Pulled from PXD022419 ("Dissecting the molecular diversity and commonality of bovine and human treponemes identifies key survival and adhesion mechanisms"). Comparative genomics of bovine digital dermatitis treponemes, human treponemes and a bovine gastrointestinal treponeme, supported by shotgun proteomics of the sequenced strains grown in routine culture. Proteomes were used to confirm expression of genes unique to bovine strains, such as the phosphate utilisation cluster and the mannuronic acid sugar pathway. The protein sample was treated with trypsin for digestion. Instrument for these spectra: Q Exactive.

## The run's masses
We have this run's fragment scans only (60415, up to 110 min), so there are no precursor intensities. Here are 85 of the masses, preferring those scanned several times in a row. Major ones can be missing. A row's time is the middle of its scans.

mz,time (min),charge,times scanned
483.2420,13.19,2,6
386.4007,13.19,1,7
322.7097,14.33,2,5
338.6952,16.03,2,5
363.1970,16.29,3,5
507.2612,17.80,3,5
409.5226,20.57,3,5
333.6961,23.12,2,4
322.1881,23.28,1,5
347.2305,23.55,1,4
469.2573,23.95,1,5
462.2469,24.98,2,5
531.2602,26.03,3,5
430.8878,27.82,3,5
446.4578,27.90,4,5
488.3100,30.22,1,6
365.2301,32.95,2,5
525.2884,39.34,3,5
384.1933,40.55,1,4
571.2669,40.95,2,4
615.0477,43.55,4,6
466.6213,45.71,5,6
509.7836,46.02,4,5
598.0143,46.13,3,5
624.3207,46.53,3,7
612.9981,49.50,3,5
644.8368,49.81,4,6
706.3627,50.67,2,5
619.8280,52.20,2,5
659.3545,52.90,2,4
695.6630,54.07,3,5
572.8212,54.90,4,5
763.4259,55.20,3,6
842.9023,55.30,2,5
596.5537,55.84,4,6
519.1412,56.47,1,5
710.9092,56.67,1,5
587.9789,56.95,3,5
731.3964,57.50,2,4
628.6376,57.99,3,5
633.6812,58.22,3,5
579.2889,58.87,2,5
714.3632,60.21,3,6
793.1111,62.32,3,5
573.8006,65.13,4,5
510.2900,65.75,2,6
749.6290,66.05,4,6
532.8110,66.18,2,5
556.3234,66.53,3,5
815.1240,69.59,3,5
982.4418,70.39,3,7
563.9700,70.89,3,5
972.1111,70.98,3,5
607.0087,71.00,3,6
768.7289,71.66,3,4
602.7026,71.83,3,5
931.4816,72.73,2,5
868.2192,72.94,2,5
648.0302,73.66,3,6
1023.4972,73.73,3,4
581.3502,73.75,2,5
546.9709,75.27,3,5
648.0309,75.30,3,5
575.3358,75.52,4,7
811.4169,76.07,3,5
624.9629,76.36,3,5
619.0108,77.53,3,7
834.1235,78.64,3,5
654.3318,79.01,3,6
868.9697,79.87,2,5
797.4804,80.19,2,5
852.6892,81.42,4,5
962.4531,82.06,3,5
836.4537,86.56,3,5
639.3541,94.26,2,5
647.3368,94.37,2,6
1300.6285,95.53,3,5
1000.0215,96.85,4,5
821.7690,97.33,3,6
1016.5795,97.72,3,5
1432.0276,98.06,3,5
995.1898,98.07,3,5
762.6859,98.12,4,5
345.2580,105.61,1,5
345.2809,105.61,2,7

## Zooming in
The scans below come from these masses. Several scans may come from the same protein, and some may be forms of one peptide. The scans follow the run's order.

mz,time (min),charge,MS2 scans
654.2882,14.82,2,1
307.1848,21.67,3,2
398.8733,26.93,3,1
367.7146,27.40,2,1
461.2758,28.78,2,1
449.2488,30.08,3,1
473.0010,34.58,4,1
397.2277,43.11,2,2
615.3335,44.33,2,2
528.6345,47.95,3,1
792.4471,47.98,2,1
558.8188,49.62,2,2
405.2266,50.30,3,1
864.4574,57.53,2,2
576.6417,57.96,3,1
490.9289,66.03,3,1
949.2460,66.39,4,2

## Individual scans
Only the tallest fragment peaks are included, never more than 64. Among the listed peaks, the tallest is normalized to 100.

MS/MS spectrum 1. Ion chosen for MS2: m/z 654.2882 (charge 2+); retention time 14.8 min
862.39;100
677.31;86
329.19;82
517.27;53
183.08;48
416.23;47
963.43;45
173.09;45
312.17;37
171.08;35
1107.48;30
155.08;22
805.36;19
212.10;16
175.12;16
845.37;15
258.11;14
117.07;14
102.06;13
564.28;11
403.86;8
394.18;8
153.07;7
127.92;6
Best candidate: EAGSTGQC(+57.02)TSPGR
Est. probability: 99%
Protein: Large ribosomal subunit protein uL3 (rplC, A0A0B7H2S9, Treponema phagedenis)
Explained peaks:
- 102.06: a1
- 155.08: int(PG)
- 173.09: a2
- 175.12: y1
- 183.08: b2-H2O
- 258.11: b3
- 312.17: y3-NH3
- 329.19: y3
- 394.18: y7-H2O²⁺
- 416.23: y4
- 517.27: y5
- 677.31: y6
- 805.36: y7
- 845.37: y8-NH3
- 862.39: y8
- 963.43: y9
- 1107.48: y11

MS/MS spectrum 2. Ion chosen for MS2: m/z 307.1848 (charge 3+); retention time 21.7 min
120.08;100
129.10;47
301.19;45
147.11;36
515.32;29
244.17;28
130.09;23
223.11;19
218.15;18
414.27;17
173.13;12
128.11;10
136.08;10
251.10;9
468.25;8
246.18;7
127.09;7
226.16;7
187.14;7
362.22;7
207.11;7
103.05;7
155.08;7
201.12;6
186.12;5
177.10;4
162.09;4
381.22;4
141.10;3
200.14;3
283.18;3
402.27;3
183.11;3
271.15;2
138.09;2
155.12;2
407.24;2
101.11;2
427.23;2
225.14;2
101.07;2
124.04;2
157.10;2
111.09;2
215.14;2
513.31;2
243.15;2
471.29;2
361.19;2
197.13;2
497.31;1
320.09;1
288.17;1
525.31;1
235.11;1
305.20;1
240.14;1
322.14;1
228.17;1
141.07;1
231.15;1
Best candidate: GKGFQGVVK
Est. probability: 99%
Protein: Large ribosomal subunit protein uL3 (rplC, A0A0B7H2S9, Treponema phagedenis)
Explained peaks:
- 101.07: Q immonium
- 101.11: K immonium
- 120.08: F immonium
- 129.10: y1-H2O
- 130.09: y1-NH3
- 147.11: y1
- 173.13: y3²⁺
- 186.12: b2
- 225.14: b3-H2O
- 228.17: y2-H2O
- 243.15: b3
- 246.18: y2
- 402.27: y4
- 513.31: y5-NH3

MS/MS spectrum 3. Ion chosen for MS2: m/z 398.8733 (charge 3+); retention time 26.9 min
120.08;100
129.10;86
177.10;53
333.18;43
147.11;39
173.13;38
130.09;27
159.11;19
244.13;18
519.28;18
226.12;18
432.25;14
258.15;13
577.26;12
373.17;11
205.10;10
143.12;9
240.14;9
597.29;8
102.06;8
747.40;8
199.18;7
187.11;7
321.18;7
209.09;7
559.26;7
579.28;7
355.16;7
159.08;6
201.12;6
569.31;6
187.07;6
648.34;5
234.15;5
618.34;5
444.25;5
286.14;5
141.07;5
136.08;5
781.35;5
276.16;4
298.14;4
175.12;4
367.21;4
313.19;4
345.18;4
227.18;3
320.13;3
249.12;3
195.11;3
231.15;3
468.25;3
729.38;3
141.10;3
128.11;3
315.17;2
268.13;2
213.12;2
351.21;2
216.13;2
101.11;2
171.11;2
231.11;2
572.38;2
Best candidate: GFDKEVSVGEK
Est. probability: 99%
Protein: Large ribosomal subunit protein uL3 (rplC, A0A0B7H2S9, Treponema phagedenis)
Explained peaks:
- 101.11: K immonium
- 102.06: E immonium
- 120.08: F immonium
- 129.10: y1-H2O
- 130.09: y1-NH3
- 147.11: y1
- 159.08: int(GE-CO)
- 159.11: int(VS-CO)
- 177.10: a2
- 187.07: int(GE)
- 187.11: int(VS)
- 205.10: b2
- 216.13: int(DK-CO)
- 244.13: int(DK)
- 258.15: y2-H2O
- 268.13: int(VGE-H2O)
- 276.16: y2
- 286.14: int(VGE)
- 315.17: y3-H2O
- 320.13: b3
- 333.18: y3
- 355.16: int(DKE-H2O)
- 373.17: int(DKE)
- 432.25: y4
- 444.25: int(KEVS)
- 519.28: y5
- 559.26: b5-H2O
- 577.26: b5
- 618.34: y6
- 729.38: y7-H2O

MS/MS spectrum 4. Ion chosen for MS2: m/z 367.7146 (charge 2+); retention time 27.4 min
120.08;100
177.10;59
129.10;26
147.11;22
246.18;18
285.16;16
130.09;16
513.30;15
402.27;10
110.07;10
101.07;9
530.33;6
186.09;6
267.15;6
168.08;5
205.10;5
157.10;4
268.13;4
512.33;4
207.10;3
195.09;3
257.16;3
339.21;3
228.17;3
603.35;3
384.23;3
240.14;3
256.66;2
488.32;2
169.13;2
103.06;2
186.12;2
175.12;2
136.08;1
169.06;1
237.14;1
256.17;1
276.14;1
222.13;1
Compared with scan 2, the neutral mass is about 185.12 Da lighter. Recurring here: that scan's y1, y2 and y4.
Best candidate: GFQGVVK
Est. probability: 99%
Protein: Large ribosomal subunit protein uL3 (rplC, A0A0B7H2S9, Treponema phagedenis)
Explained peaks:
- 120.08: F immonium
- 129.10: y1-H2O
- 130.09: y1-NH3
- 147.11: y1
- 157.10: int(GV)
- 177.10: a2
- 186.09: int(QG)
- 205.10: b2
- 228.17: y2-H2O
- 246.18: y2
- 256.17: int(GVV)
- 276.14: int(FQ)
- 285.16: int(QGV)
- 339.21: y6²⁺
- 384.23: int(QGVV)
- 402.27: y4
- 513.30: y5-NH3
- 530.33: y5

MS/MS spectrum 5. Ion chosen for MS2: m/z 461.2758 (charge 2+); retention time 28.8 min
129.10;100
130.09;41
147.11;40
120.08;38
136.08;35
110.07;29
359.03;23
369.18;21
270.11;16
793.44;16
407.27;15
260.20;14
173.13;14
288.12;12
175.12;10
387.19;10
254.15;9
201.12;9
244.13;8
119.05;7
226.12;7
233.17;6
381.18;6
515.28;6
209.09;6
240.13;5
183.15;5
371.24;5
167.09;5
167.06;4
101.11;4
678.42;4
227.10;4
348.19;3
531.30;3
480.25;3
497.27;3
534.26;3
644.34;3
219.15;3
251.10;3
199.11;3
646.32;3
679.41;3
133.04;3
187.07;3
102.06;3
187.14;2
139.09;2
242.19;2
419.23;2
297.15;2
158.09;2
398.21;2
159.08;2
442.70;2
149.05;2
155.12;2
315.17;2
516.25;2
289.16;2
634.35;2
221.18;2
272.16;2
Best candidate: KDATVFLK
Est. probability: 99%
Protein: Large ribosomal subunit protein uL3 (rplC, A0A0B7H2S9, Treponema phagedenis)
Explained peaks:
- 101.11: a1
- 120.08: F immonium
- 129.10: y1-H2O
- 130.09: y1-NH3
- 147.11: y1
- 226.12: b2-H2O
- 227.10: b2-NH3
- 242.19: y2-H2O
- 244.13: b2
- 254.15: int(ATV-H2O)
- 260.20: y2
- 270.11: int(DAT-H2O)
- 272.16: int(ATV)
- 288.12: int(DAT)
- 297.15: b3-H2O
- 315.17: b3
- 348.19: int(TVF)
- 387.19: int(DATV)
- 398.21: b4-H2O
- 407.27: y3
- 497.27: b5-H2O
- 515.28: b5
- 644.34: b6-H2O
- 678.42: y6
- 793.44: y7

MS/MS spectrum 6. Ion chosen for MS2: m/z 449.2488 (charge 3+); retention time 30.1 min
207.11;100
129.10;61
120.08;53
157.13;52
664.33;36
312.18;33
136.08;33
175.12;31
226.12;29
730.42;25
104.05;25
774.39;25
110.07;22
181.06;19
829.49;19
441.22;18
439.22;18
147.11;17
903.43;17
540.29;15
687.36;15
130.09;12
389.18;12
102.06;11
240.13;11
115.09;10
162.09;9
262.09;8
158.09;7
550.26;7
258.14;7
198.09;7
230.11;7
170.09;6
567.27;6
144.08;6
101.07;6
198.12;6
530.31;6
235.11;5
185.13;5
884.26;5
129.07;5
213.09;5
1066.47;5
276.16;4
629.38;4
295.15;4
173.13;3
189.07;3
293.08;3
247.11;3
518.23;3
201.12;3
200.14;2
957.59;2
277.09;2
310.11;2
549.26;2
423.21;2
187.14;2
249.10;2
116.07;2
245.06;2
Best candidate: MGAEKVTVQNLR
Est. probability: 90%
Protein: Large ribosomal subunit protein uL3 (rplC, A0A0B7H2S9, Treponema phagedenis)
Explained peaks:
- 101.07: Q immonium
- 102.06: E immonium
- 104.05: M immonium
- 158.09: y1-NH3
- 175.12: y1
- 189.07: b2
- 530.31: y4
- 629.38: y5
- 730.42: y6
- 829.49: y7
- 957.59: y8
Probably co-isolated: AINM(+15.99)ESFVEHR, 3+, precursor 450.22. Ions: b2 185.13, y2 312.18, y3 441.22, y4 540.29, y5 687.36, y6 774.39

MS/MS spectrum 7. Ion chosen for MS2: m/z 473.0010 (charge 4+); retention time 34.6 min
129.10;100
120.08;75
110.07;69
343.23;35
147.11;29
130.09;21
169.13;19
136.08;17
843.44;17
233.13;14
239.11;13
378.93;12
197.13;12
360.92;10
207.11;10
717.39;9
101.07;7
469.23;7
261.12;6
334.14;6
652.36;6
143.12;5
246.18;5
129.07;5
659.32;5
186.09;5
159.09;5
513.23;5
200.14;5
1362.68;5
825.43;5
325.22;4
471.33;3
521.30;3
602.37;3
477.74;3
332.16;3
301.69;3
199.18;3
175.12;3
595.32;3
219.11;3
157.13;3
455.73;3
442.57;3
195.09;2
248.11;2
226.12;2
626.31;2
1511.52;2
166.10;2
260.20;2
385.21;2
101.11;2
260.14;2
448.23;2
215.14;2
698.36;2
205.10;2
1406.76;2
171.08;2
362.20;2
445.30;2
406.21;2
Best candidate: HTAKPYAGQFADMKPVK
Est. probability: 99%
Protein: Large ribosomal subunit protein uL3 (rplC, A0A0B7H2S9, Treponema phagedenis)
Explained peaks:
- 101.07: Q immonium
- 101.11: K immonium
- 110.07: H immonium
- 120.08: F immonium
- 129.07: int(AG)
- 129.10: y1-H2O
- 130.09: y1-NH3
- 136.08: Y immonium
- 147.11: y1
- 169.13: int(PV-CO)
- 186.09: int(GQ)
- 197.13: int(PV)
- 200.14: int(AK)
- 219.11: int(FA)
- 233.13: int(PY-CO)
- 239.11: b2
- 246.18: y2
- 260.14: int(MK)
- 261.12: int(PY)
- 301.69: y5²⁺
- 325.22: y3-H2O
- 332.16: int(PYA)
- 334.14: int(FAD)
- 343.23: y3
- 385.21: b7²⁺
- 469.23: b9-NH3²⁺
- 471.33: y4
- 477.74: b9²⁺
- 602.37: y5
- 698.36: b6
- 717.39: y6

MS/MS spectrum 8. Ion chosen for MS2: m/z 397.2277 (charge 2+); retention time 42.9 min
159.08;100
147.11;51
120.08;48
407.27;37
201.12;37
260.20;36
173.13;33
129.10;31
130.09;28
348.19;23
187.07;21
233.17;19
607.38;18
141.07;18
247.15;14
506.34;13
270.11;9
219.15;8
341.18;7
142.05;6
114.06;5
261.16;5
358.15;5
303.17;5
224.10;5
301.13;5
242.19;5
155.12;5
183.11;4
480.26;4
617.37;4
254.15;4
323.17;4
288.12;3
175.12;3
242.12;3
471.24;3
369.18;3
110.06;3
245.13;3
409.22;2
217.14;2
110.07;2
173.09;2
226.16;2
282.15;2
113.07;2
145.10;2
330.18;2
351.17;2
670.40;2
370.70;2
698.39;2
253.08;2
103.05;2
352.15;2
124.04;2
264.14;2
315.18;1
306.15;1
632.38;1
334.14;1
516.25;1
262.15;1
Compared with scan 5, this peptide measures about 128.10 Da lighter. The peaks in common include scan 5's y1, y2 and y3. Moved by the same mass: that scan's b3 to 187.07 (b2 here).
Best candidate: DATVFLK
Est. probability: 99%
Protein: Large ribosomal subunit protein uL3 (rplC, A0A0B7H2S9, Treponema phagedenis)
Explained peaks:
- 120.08: F immonium
- 129.10: y1-H2O
- 130.09: y1-NH3
- 145.10: int(AT-CO)
- 147.11: y1
- 159.08: a2
- 173.09: int(AT)
- 173.13: int(TV-CO)
- 183.11: int(TV-H2O)
- 187.07: b2
- 201.12: int(TV)
- 219.15: int(VF-CO)
- 233.17: int(FL-CO)
- 242.19: y2-H2O
- 247.15: int(VF)
- 260.20: y2
- 261.16: int(FL)
- 270.11: b3-H2O
- 288.12: b3
- 330.18: int(TVF-H2O)
- 348.19: int(TVF)
- 369.18: b4-H2O
- 407.27: y3
- 506.34: y4
- 516.25: b5-H2O
- 607.38: y5

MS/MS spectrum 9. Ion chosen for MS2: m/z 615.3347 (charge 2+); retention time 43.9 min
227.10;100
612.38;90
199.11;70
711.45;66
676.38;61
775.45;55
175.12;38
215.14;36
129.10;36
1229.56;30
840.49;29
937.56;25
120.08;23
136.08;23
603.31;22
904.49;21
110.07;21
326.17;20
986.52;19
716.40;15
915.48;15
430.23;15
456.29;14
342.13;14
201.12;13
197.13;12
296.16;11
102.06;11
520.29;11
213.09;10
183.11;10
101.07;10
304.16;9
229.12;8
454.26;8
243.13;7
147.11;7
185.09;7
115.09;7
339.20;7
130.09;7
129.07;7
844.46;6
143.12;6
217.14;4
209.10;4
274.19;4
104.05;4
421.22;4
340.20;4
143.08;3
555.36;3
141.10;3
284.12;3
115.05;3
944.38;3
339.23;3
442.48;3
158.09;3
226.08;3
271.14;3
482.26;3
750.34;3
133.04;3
Best candidate: IDPEVGVVM(+15.99)VR
Est. probability: 99%
Protein: Large ribosomal subunit protein uL3 (rplC, A0A0B7H2S9, Treponema phagedenis)
Explained peaks:
- 102.06: E immonium
- 104.05: M immonium
- 158.09: y1-NH3
- 175.12: y1
- 201.12: a2
- 229.12: b2
- 274.19: y2
- 326.17: b3
- 342.13: int(DPE)
- 421.22: y3
- 456.29: y4-CH4SO
- 520.29: y4
- 555.36: y5-CH4SO
- 612.38: y6-CH4SO
- 676.38: y6
- 711.45: y7-CH4SO
- 775.45: y7
- 840.49: y8-CH4SO
- 904.49: y8
- 937.56: y9-CH4SO

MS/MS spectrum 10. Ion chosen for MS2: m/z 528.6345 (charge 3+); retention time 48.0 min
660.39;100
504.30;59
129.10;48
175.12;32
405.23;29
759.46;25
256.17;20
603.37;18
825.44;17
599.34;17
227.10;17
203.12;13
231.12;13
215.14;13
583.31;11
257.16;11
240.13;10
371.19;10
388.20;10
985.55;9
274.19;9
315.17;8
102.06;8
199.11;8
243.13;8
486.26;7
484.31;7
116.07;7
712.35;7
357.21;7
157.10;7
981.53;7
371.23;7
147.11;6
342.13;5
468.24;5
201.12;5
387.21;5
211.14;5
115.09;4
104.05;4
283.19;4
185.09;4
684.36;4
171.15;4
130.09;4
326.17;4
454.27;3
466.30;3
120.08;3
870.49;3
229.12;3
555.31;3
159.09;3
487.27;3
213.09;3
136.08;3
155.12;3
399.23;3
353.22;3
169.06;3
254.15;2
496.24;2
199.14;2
Best candidate: IEKIDPEVGVVMVR
Est. probability: 99%
Protein: Large ribosomal subunit protein uL3 (rplC, A0A0B7H2S9, Treponema phagedenis)
Explained peaks:
- 102.06: E immonium
- 104.05: M immonium
- 129.10: int(VG-CO)
- 157.10: int(VG)
- 171.15: int(VV-CO)
- 175.12: y1
- 185.09: int(DP-CO)
- 199.11: int(PE-CO)
- 199.14: int(VV)
- 201.12: int(ID-CO)
- 203.12: int(VM-CO)
- 213.09: int(DP)
- 215.14: a2
- 227.10: int(PE)
- 229.12: int(ID)
- 231.12: int(VM)
- 243.13: b2
- 256.17: int(VGV)
- 257.16: y2-NH3
- 274.19: y2
- 326.17: int(IDP)
- 342.13: int(DPE)
- 353.22: b3-H2O
- 357.21: int(KID)
- 371.23: b3
- 387.21: int(GVVM)
- 388.20: y3-NH3
- 405.23: y3
- 454.27: int(KIDP)
- 466.30: b4-H2O
- 484.31: b4
- 486.26: int(EKID)
- 487.27: y4-NH3
- 504.30: y4
- 599.34: b5
- 603.37: y5
- 660.39: y6
- 759.46: y7
- 825.44: b7
- 870.49: y8-H2O
- 981.53: b9
- 985.55: y9

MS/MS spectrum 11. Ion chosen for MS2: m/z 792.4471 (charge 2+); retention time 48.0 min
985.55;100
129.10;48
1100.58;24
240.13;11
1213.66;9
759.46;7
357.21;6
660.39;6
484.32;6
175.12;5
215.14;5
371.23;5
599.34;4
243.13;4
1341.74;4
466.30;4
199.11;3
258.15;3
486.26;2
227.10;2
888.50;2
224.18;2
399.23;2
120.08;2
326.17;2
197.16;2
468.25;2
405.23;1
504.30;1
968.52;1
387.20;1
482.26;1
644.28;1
The same neutral mass as scan 10, in a different charge state and at about the same time. Recurring here: scan 10's b4, b5, y1, y3, y4, y6, y7 and y9.
Best candidate: IEKIDPEVGVVMVR
Est. probability: 99%
Protein: Large ribosomal subunit protein uL3 (rplC, A0A0B7H2S9, Treponema phagedenis)
Explained peaks:
- 175.12: y1
- 199.11: int(PE-CO)
- 215.14: a2
- 227.10: int(PE)
- 240.13: int(EK-H2O)
- 243.13: b2
- 258.15: int(EK)
- 326.17: int(IDP)
- 357.21: int(KID)
- 371.23: b3
- 387.20: int(GVVM)
- 405.23: y3
- 466.30: b4-H2O
- 482.26: b9-H2O²⁺
- 484.32: b4
- 486.26: int(EKID)
- 504.30: y4
- 599.34: b5
- 660.39: y6
- 759.46: y7
- 888.50: y8
- 968.52: y9-NH3
- 985.55: y9
- 1100.58: y10
- 1213.66: y11

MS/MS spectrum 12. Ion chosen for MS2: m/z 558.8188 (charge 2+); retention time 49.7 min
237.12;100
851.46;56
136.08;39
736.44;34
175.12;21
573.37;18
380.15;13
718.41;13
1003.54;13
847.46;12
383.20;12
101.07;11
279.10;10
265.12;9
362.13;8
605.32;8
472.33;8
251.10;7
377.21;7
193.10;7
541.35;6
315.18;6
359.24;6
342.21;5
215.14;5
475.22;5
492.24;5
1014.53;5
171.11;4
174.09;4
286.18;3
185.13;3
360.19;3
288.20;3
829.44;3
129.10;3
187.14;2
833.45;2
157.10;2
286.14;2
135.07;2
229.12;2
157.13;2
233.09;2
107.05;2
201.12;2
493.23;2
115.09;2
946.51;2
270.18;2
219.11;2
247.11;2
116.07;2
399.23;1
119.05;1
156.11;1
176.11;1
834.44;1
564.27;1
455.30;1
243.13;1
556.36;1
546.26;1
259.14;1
Best candidate: IGVEILDTTR
Est. probability: 99%
Protein: Large ribosomal subunit protein uL3 (rplC, A0A0B7H2S9, Treponema phagedenis)
Explained peaks:
- 171.11: b2
- 175.12: y1
- 259.14: y2-NH3
- 270.18: b3
- 360.19: y3-NH3
- 377.21: y3
- 399.23: b4
- 475.22: y4-NH3
- 492.24: y4
- 605.32: y5
- 718.41: y6
- 829.44: y7-H2O
- 847.46: y7
- 1003.54: y9
Probably co-isolated: TYDYTLALR, 2+, precursor 558.29. Ions: b2 265.12, y2 288.20, y3 359.24, b3 380.15, y4 472.33, y5 573.37, y6 736.44, y7 851.46, y8 1014.53

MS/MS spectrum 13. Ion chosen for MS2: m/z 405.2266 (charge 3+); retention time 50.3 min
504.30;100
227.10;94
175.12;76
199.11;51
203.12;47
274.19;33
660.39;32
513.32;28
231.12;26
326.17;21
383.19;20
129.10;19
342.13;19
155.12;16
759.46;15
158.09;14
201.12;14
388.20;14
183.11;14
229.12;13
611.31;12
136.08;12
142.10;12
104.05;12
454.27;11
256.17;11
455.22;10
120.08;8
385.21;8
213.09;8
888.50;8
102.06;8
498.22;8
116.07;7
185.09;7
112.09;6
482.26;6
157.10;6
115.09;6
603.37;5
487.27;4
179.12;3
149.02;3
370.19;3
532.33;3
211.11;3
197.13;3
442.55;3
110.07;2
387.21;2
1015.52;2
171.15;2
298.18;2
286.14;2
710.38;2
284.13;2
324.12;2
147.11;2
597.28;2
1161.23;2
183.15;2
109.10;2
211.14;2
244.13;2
Compared with scan 9, the neutral mass is about 16.00 Da lighter. Recurring here: that scan's b2, b3, y1 and y2. Moved by the same mass: scan 9's y4 to 504.30, y6 to 660.39, y7 to 759.46, y8 to 888.50.
Best candidate: IDPEVGVVMVR
Est. probability: 99%
Protein: Large ribosomal subunit protein uL3 (rplC, A0A0B7H2S9, Treponema phagedenis)
Explained peaks:
- 102.06: E immonium
- 104.05: M immonium
- 112.09: R-NH3 immonium
- 129.10: int(VG-CO)
- 157.10: int(VG)
- 158.09: y1-NH3
- 175.12: y1
- 185.09: int(DP-CO)
- 199.11: int(PE-CO)
- 201.12: a2
- 203.12: int(VM-CO)
- 211.11: b2-H2O
- 213.09: int(DP)
- 227.10: int(PE)
- 229.12: b2
- 231.12: int(VM)
- 256.17: int(VGV)
- 274.19: y2
- 286.14: int(EVG)
- 298.18: a3
- 324.12: int(DPE-H2O)
- 326.17: b3
- 342.13: int(DPE)
- 383.19: int(PEVG)
- 385.21: int(EVGV)
- 387.21: int(GVVM)
- 388.20: y3-NH3
- 455.22: b4
- 482.26: int(PEVGV)
- 487.27: y4-NH3
- 504.30: y4
- 603.37: y5
- 611.31: b6
- 660.39: y6
- 710.38: b7
- 759.46: y7
- 888.50: y8

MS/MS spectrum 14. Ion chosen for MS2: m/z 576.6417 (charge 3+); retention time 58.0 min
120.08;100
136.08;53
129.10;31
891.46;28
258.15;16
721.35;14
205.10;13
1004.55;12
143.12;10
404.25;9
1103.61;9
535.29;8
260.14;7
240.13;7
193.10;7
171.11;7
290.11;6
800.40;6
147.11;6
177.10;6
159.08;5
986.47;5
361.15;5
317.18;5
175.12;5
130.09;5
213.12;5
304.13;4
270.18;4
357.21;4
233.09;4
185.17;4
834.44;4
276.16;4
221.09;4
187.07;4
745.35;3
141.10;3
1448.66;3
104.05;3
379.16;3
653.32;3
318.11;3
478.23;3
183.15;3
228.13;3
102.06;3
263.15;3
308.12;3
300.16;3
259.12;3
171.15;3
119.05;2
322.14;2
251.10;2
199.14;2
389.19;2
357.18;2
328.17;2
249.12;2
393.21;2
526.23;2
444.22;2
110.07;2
Best candidate: FGYSAVVLGLGEMKEK
Est. probability: 99%
Protein: Large ribosomal subunit protein uL3 (rplC, A0A0B7H2S9, Treponema phagedenis)
Explained peaks:
- 102.06: E immonium
- 104.05: M immonium
- 120.08: F immonium
- 129.10: y1-H2O
- 130.09: y1-NH3
- 136.08: Y immonium
- 143.12: int(AV-CO)
- 147.11: y1
- 159.08: int(SA)
- 171.11: int(AV)
- 171.15: int(VV-CO)
- 177.10: a2
- 187.07: int(GE)
- 193.10: int(GY-CO)
- 199.14: int(VV)
- 205.10: b2
- 221.09: int(GY)
- 228.13: int(GLG)
- 233.09: int(YS-H2O)
- 251.10: int(YS)
- 258.15: y2-H2O
- 260.14: int(MK)
- 270.18: int(AVV)
- 276.16: y2
- 290.11: int(GYS-H2O)
- 300.16: int(LGE)
- 304.13: int(YSA-H2O)
- 308.12: int(GYS)
- 318.11: int(GEM)
- 322.14: int(YSA)
- 357.18: int(GLGE)
- 357.21: int(SAVV)
- 379.16: int(GYSA)
- 389.19: int(EMK)
- 404.25: y3
- 526.23: b5
- 535.29: y4
- 721.35: y6
- 834.44: y7
- 891.46: y8
- 1004.55: y9
- 1103.61: y10

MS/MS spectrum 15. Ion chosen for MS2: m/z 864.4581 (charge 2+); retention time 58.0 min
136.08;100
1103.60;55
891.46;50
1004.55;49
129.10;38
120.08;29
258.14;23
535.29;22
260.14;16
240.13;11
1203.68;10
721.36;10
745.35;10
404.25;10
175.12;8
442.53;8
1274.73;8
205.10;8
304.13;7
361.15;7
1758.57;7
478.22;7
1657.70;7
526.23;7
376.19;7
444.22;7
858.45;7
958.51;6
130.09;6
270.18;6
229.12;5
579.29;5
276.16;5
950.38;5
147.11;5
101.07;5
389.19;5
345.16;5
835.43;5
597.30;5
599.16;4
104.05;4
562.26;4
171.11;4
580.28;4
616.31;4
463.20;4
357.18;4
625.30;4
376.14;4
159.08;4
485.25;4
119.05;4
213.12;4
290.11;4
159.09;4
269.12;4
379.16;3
Same neutral mass as scan 14, in a different charge state and at about the same time. Recurring here: scan 14's y1, y2, y3, y4, y6, y8, y9 and y10.
Best candidate: FGYSAVVLGLGEMKEK
Est. probability: 99%
Protein: Large ribosomal subunit protein uL3 (rplC, A0A0B7H2S9, Treponema phagedenis)
Explained peaks:
- 104.05: M immonium
- 120.08: F immonium
- 129.10: y1-H2O
- 130.09: y1-NH3
- 136.08: Y immonium
- 147.11: y1
- 159.08: int(SA)
- 171.11: int(AV)
- 205.10: b2
- 258.14: y2-H2O
- 260.14: int(MK)
- 270.18: int(AVV)
- 276.16: y2
- 357.18: int(GLGE)
- 379.16: int(GYSA)
- 389.19: int(EMK)
- 404.25: y3
- 526.23: b5
- 535.29: y4
- 625.30: b6
- 721.36: y6
- 891.46: y8
- 1004.55: y9
- 1103.60: y10

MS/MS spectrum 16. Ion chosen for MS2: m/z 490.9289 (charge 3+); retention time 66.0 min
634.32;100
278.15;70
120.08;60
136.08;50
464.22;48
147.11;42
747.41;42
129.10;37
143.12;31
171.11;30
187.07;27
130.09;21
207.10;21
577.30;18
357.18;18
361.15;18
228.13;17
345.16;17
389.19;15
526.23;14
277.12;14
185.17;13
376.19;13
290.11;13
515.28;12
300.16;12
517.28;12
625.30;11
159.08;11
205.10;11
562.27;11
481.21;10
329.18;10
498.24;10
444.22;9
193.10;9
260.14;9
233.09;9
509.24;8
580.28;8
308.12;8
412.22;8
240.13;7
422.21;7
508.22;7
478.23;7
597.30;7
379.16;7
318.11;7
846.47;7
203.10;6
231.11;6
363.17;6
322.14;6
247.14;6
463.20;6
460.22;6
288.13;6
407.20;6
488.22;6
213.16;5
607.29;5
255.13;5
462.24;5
Compared with scan 15, the neutral mass is about 257.14 Da lighter. The peaks in common include scan 15's b2, b5, b6 and y1. Moved by the same mass: scan 15's y4 to 278.15 (y2 here), y6 to 464.22 (y4 here), y8 to 634.32 (y6 here), y9 to 747.41 (y7 here), y10 to 846.47 (y8 here).
Best candidate: FGYSAVVLGLGEMK
Est. probability: 99%
Protein: Large ribosomal subunit protein uL3 (rplC, A0A0B7H2S9, Treponema phagedenis)
Explained peaks:
- 120.08: F immonium
- 129.10: y1-H2O
- 130.09: y1-NH3
- 136.08: Y immonium
- 143.12: int(AV-CO)
- 147.11: y1
- 159.08: int(SA)
- 171.11: int(AV)
- 185.17: int(VL-CO)
- 187.07: int(GE)
- 205.10: b2
- 213.16: int(VL)
- 228.13: int(GLG)
- 260.14: y2-H2O
- 278.15: y2
- 290.11: int(GYS-H2O)
- 308.12: int(GYS)
- 318.11: int(GEM)
- 322.14: int(YSA)
- 357.18: int(GLGE)
- 379.16: int(GYSA)
- 389.19: y3-H2O
- 407.20: y3
- 464.22: y4
- 498.24: a5
- 508.22: b5-H2O
- 526.23: b5
- 577.30: y5
- 597.30: a6
- 607.29: b6-H2O
- 625.30: b6
- 634.32: y6
- 747.41: y7
- 846.47: y8

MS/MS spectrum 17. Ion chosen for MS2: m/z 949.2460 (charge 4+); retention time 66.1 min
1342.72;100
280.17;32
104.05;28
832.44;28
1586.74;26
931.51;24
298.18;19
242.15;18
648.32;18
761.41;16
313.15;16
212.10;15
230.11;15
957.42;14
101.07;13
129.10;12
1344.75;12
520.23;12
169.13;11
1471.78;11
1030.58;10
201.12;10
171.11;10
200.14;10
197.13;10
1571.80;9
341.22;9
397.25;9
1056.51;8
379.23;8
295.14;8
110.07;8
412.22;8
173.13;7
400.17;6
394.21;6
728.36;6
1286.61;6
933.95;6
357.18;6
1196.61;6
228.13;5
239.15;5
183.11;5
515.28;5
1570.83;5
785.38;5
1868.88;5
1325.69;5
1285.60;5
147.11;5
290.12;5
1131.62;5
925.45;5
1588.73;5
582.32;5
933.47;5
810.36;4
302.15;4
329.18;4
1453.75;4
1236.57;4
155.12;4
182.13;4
Best candidate: IGMTQVFNEQGHLMPVTVIQVEPNTVVALKDEEK
Est. probability: 90%
Protein: Large ribosomal subunit protein uL3 (rplC, A0A0B7H2S9, Treponema phagedenis)
Explained peaks:
- 104.05: M immonium
- 110.07: H immonium
- 129.10: y1-H2O
- 147.11: y1
- 169.13: int(PV-CO)
- 171.11: b2
- 173.13: int(VT-CO)
- 183.11: int(VT-H2O)
- 197.13: int(PV)
- 200.14: int(QV-CO)
- 201.12: int(VT)
- 212.10: int(PN)
- 228.13: int(QV)
- 230.11: int(TQ)
- 242.15: int(IQ)
- 280.17: int(PVT-H2O)
- 290.12: int(GMT)
- 295.14: int(PNT-H2O)
- 298.18: int(PVT)
- 302.15: b3
- 313.15: int(PNT)
- 329.18: int(TQV)
- 341.22: int(VIQ)
- 357.18: int(QVE)
- 397.25: int(PVTV)
- 412.22: int(PNTV)
- 520.23: y4
- 582.32: int(PNTVVA)
- 648.32: y5
- 728.36: b13²⁺
- 761.41: y6
- 785.38: b14-NH3²⁺
- 832.44: y7
- 931.51: y8
- 933.47: b17-H2O²⁺
- 933.95: b17-NH3²⁺
- 1030.58: y9
- 1131.62: y10
- 1325.69: y12-NH3
- 1342.72: y12
- 1453.75: y13-H2O
- 1471.78: y13
- 1570.83: y14
- 1586.74: b14

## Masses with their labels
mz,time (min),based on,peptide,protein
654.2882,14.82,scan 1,EAGSTGQC(+57.02)TSPGR,rplC
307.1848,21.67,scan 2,GKGFQGVVK,rplC
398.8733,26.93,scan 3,GFDKEVSVGEK,rplC
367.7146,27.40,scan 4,GFQGVVK,rplC
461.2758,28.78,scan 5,KDATVFLK,rplC
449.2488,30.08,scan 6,MGAEKVTVQNLR,rplC
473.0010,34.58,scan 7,HTAKPYAGQFADMKPVK,rplC
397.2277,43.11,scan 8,DATVFLK,rplC
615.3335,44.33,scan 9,IDPEVGVVM(+15.99)VR,rplC
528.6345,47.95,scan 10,IEKIDPEVGVVMVR,rplC
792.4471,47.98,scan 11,IEKIDPEVGVVMVR,rplC
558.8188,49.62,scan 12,IGVEILDTTR,rplC
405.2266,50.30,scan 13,IDPEVGVVMVR,rplC
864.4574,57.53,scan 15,FGYSAVVLGLGEMKEK,rplC
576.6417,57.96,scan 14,FGYSAVVLGLGEMKEK,rplC
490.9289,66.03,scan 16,FGYSAVVLGLGEMK,rplC
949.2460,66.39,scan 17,IGMTQVFNEQGHLMPVTVIQVEPNTVVALKDEEK,rplC

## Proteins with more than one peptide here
- Scans 1, 2, 3, 4, 5, 6, 7, 8, 9, 10, 11, 12, 13, 14, 15, 16 and 17: 14 peptides of Large ribosomal subunit protein uL3 (rplC, A0A0B7H2S9, Treponema phagedenis). These scans cover residues 9-75, 82-102, 112-120, 138-150, 161-186 and 193-200 of its 207 residues.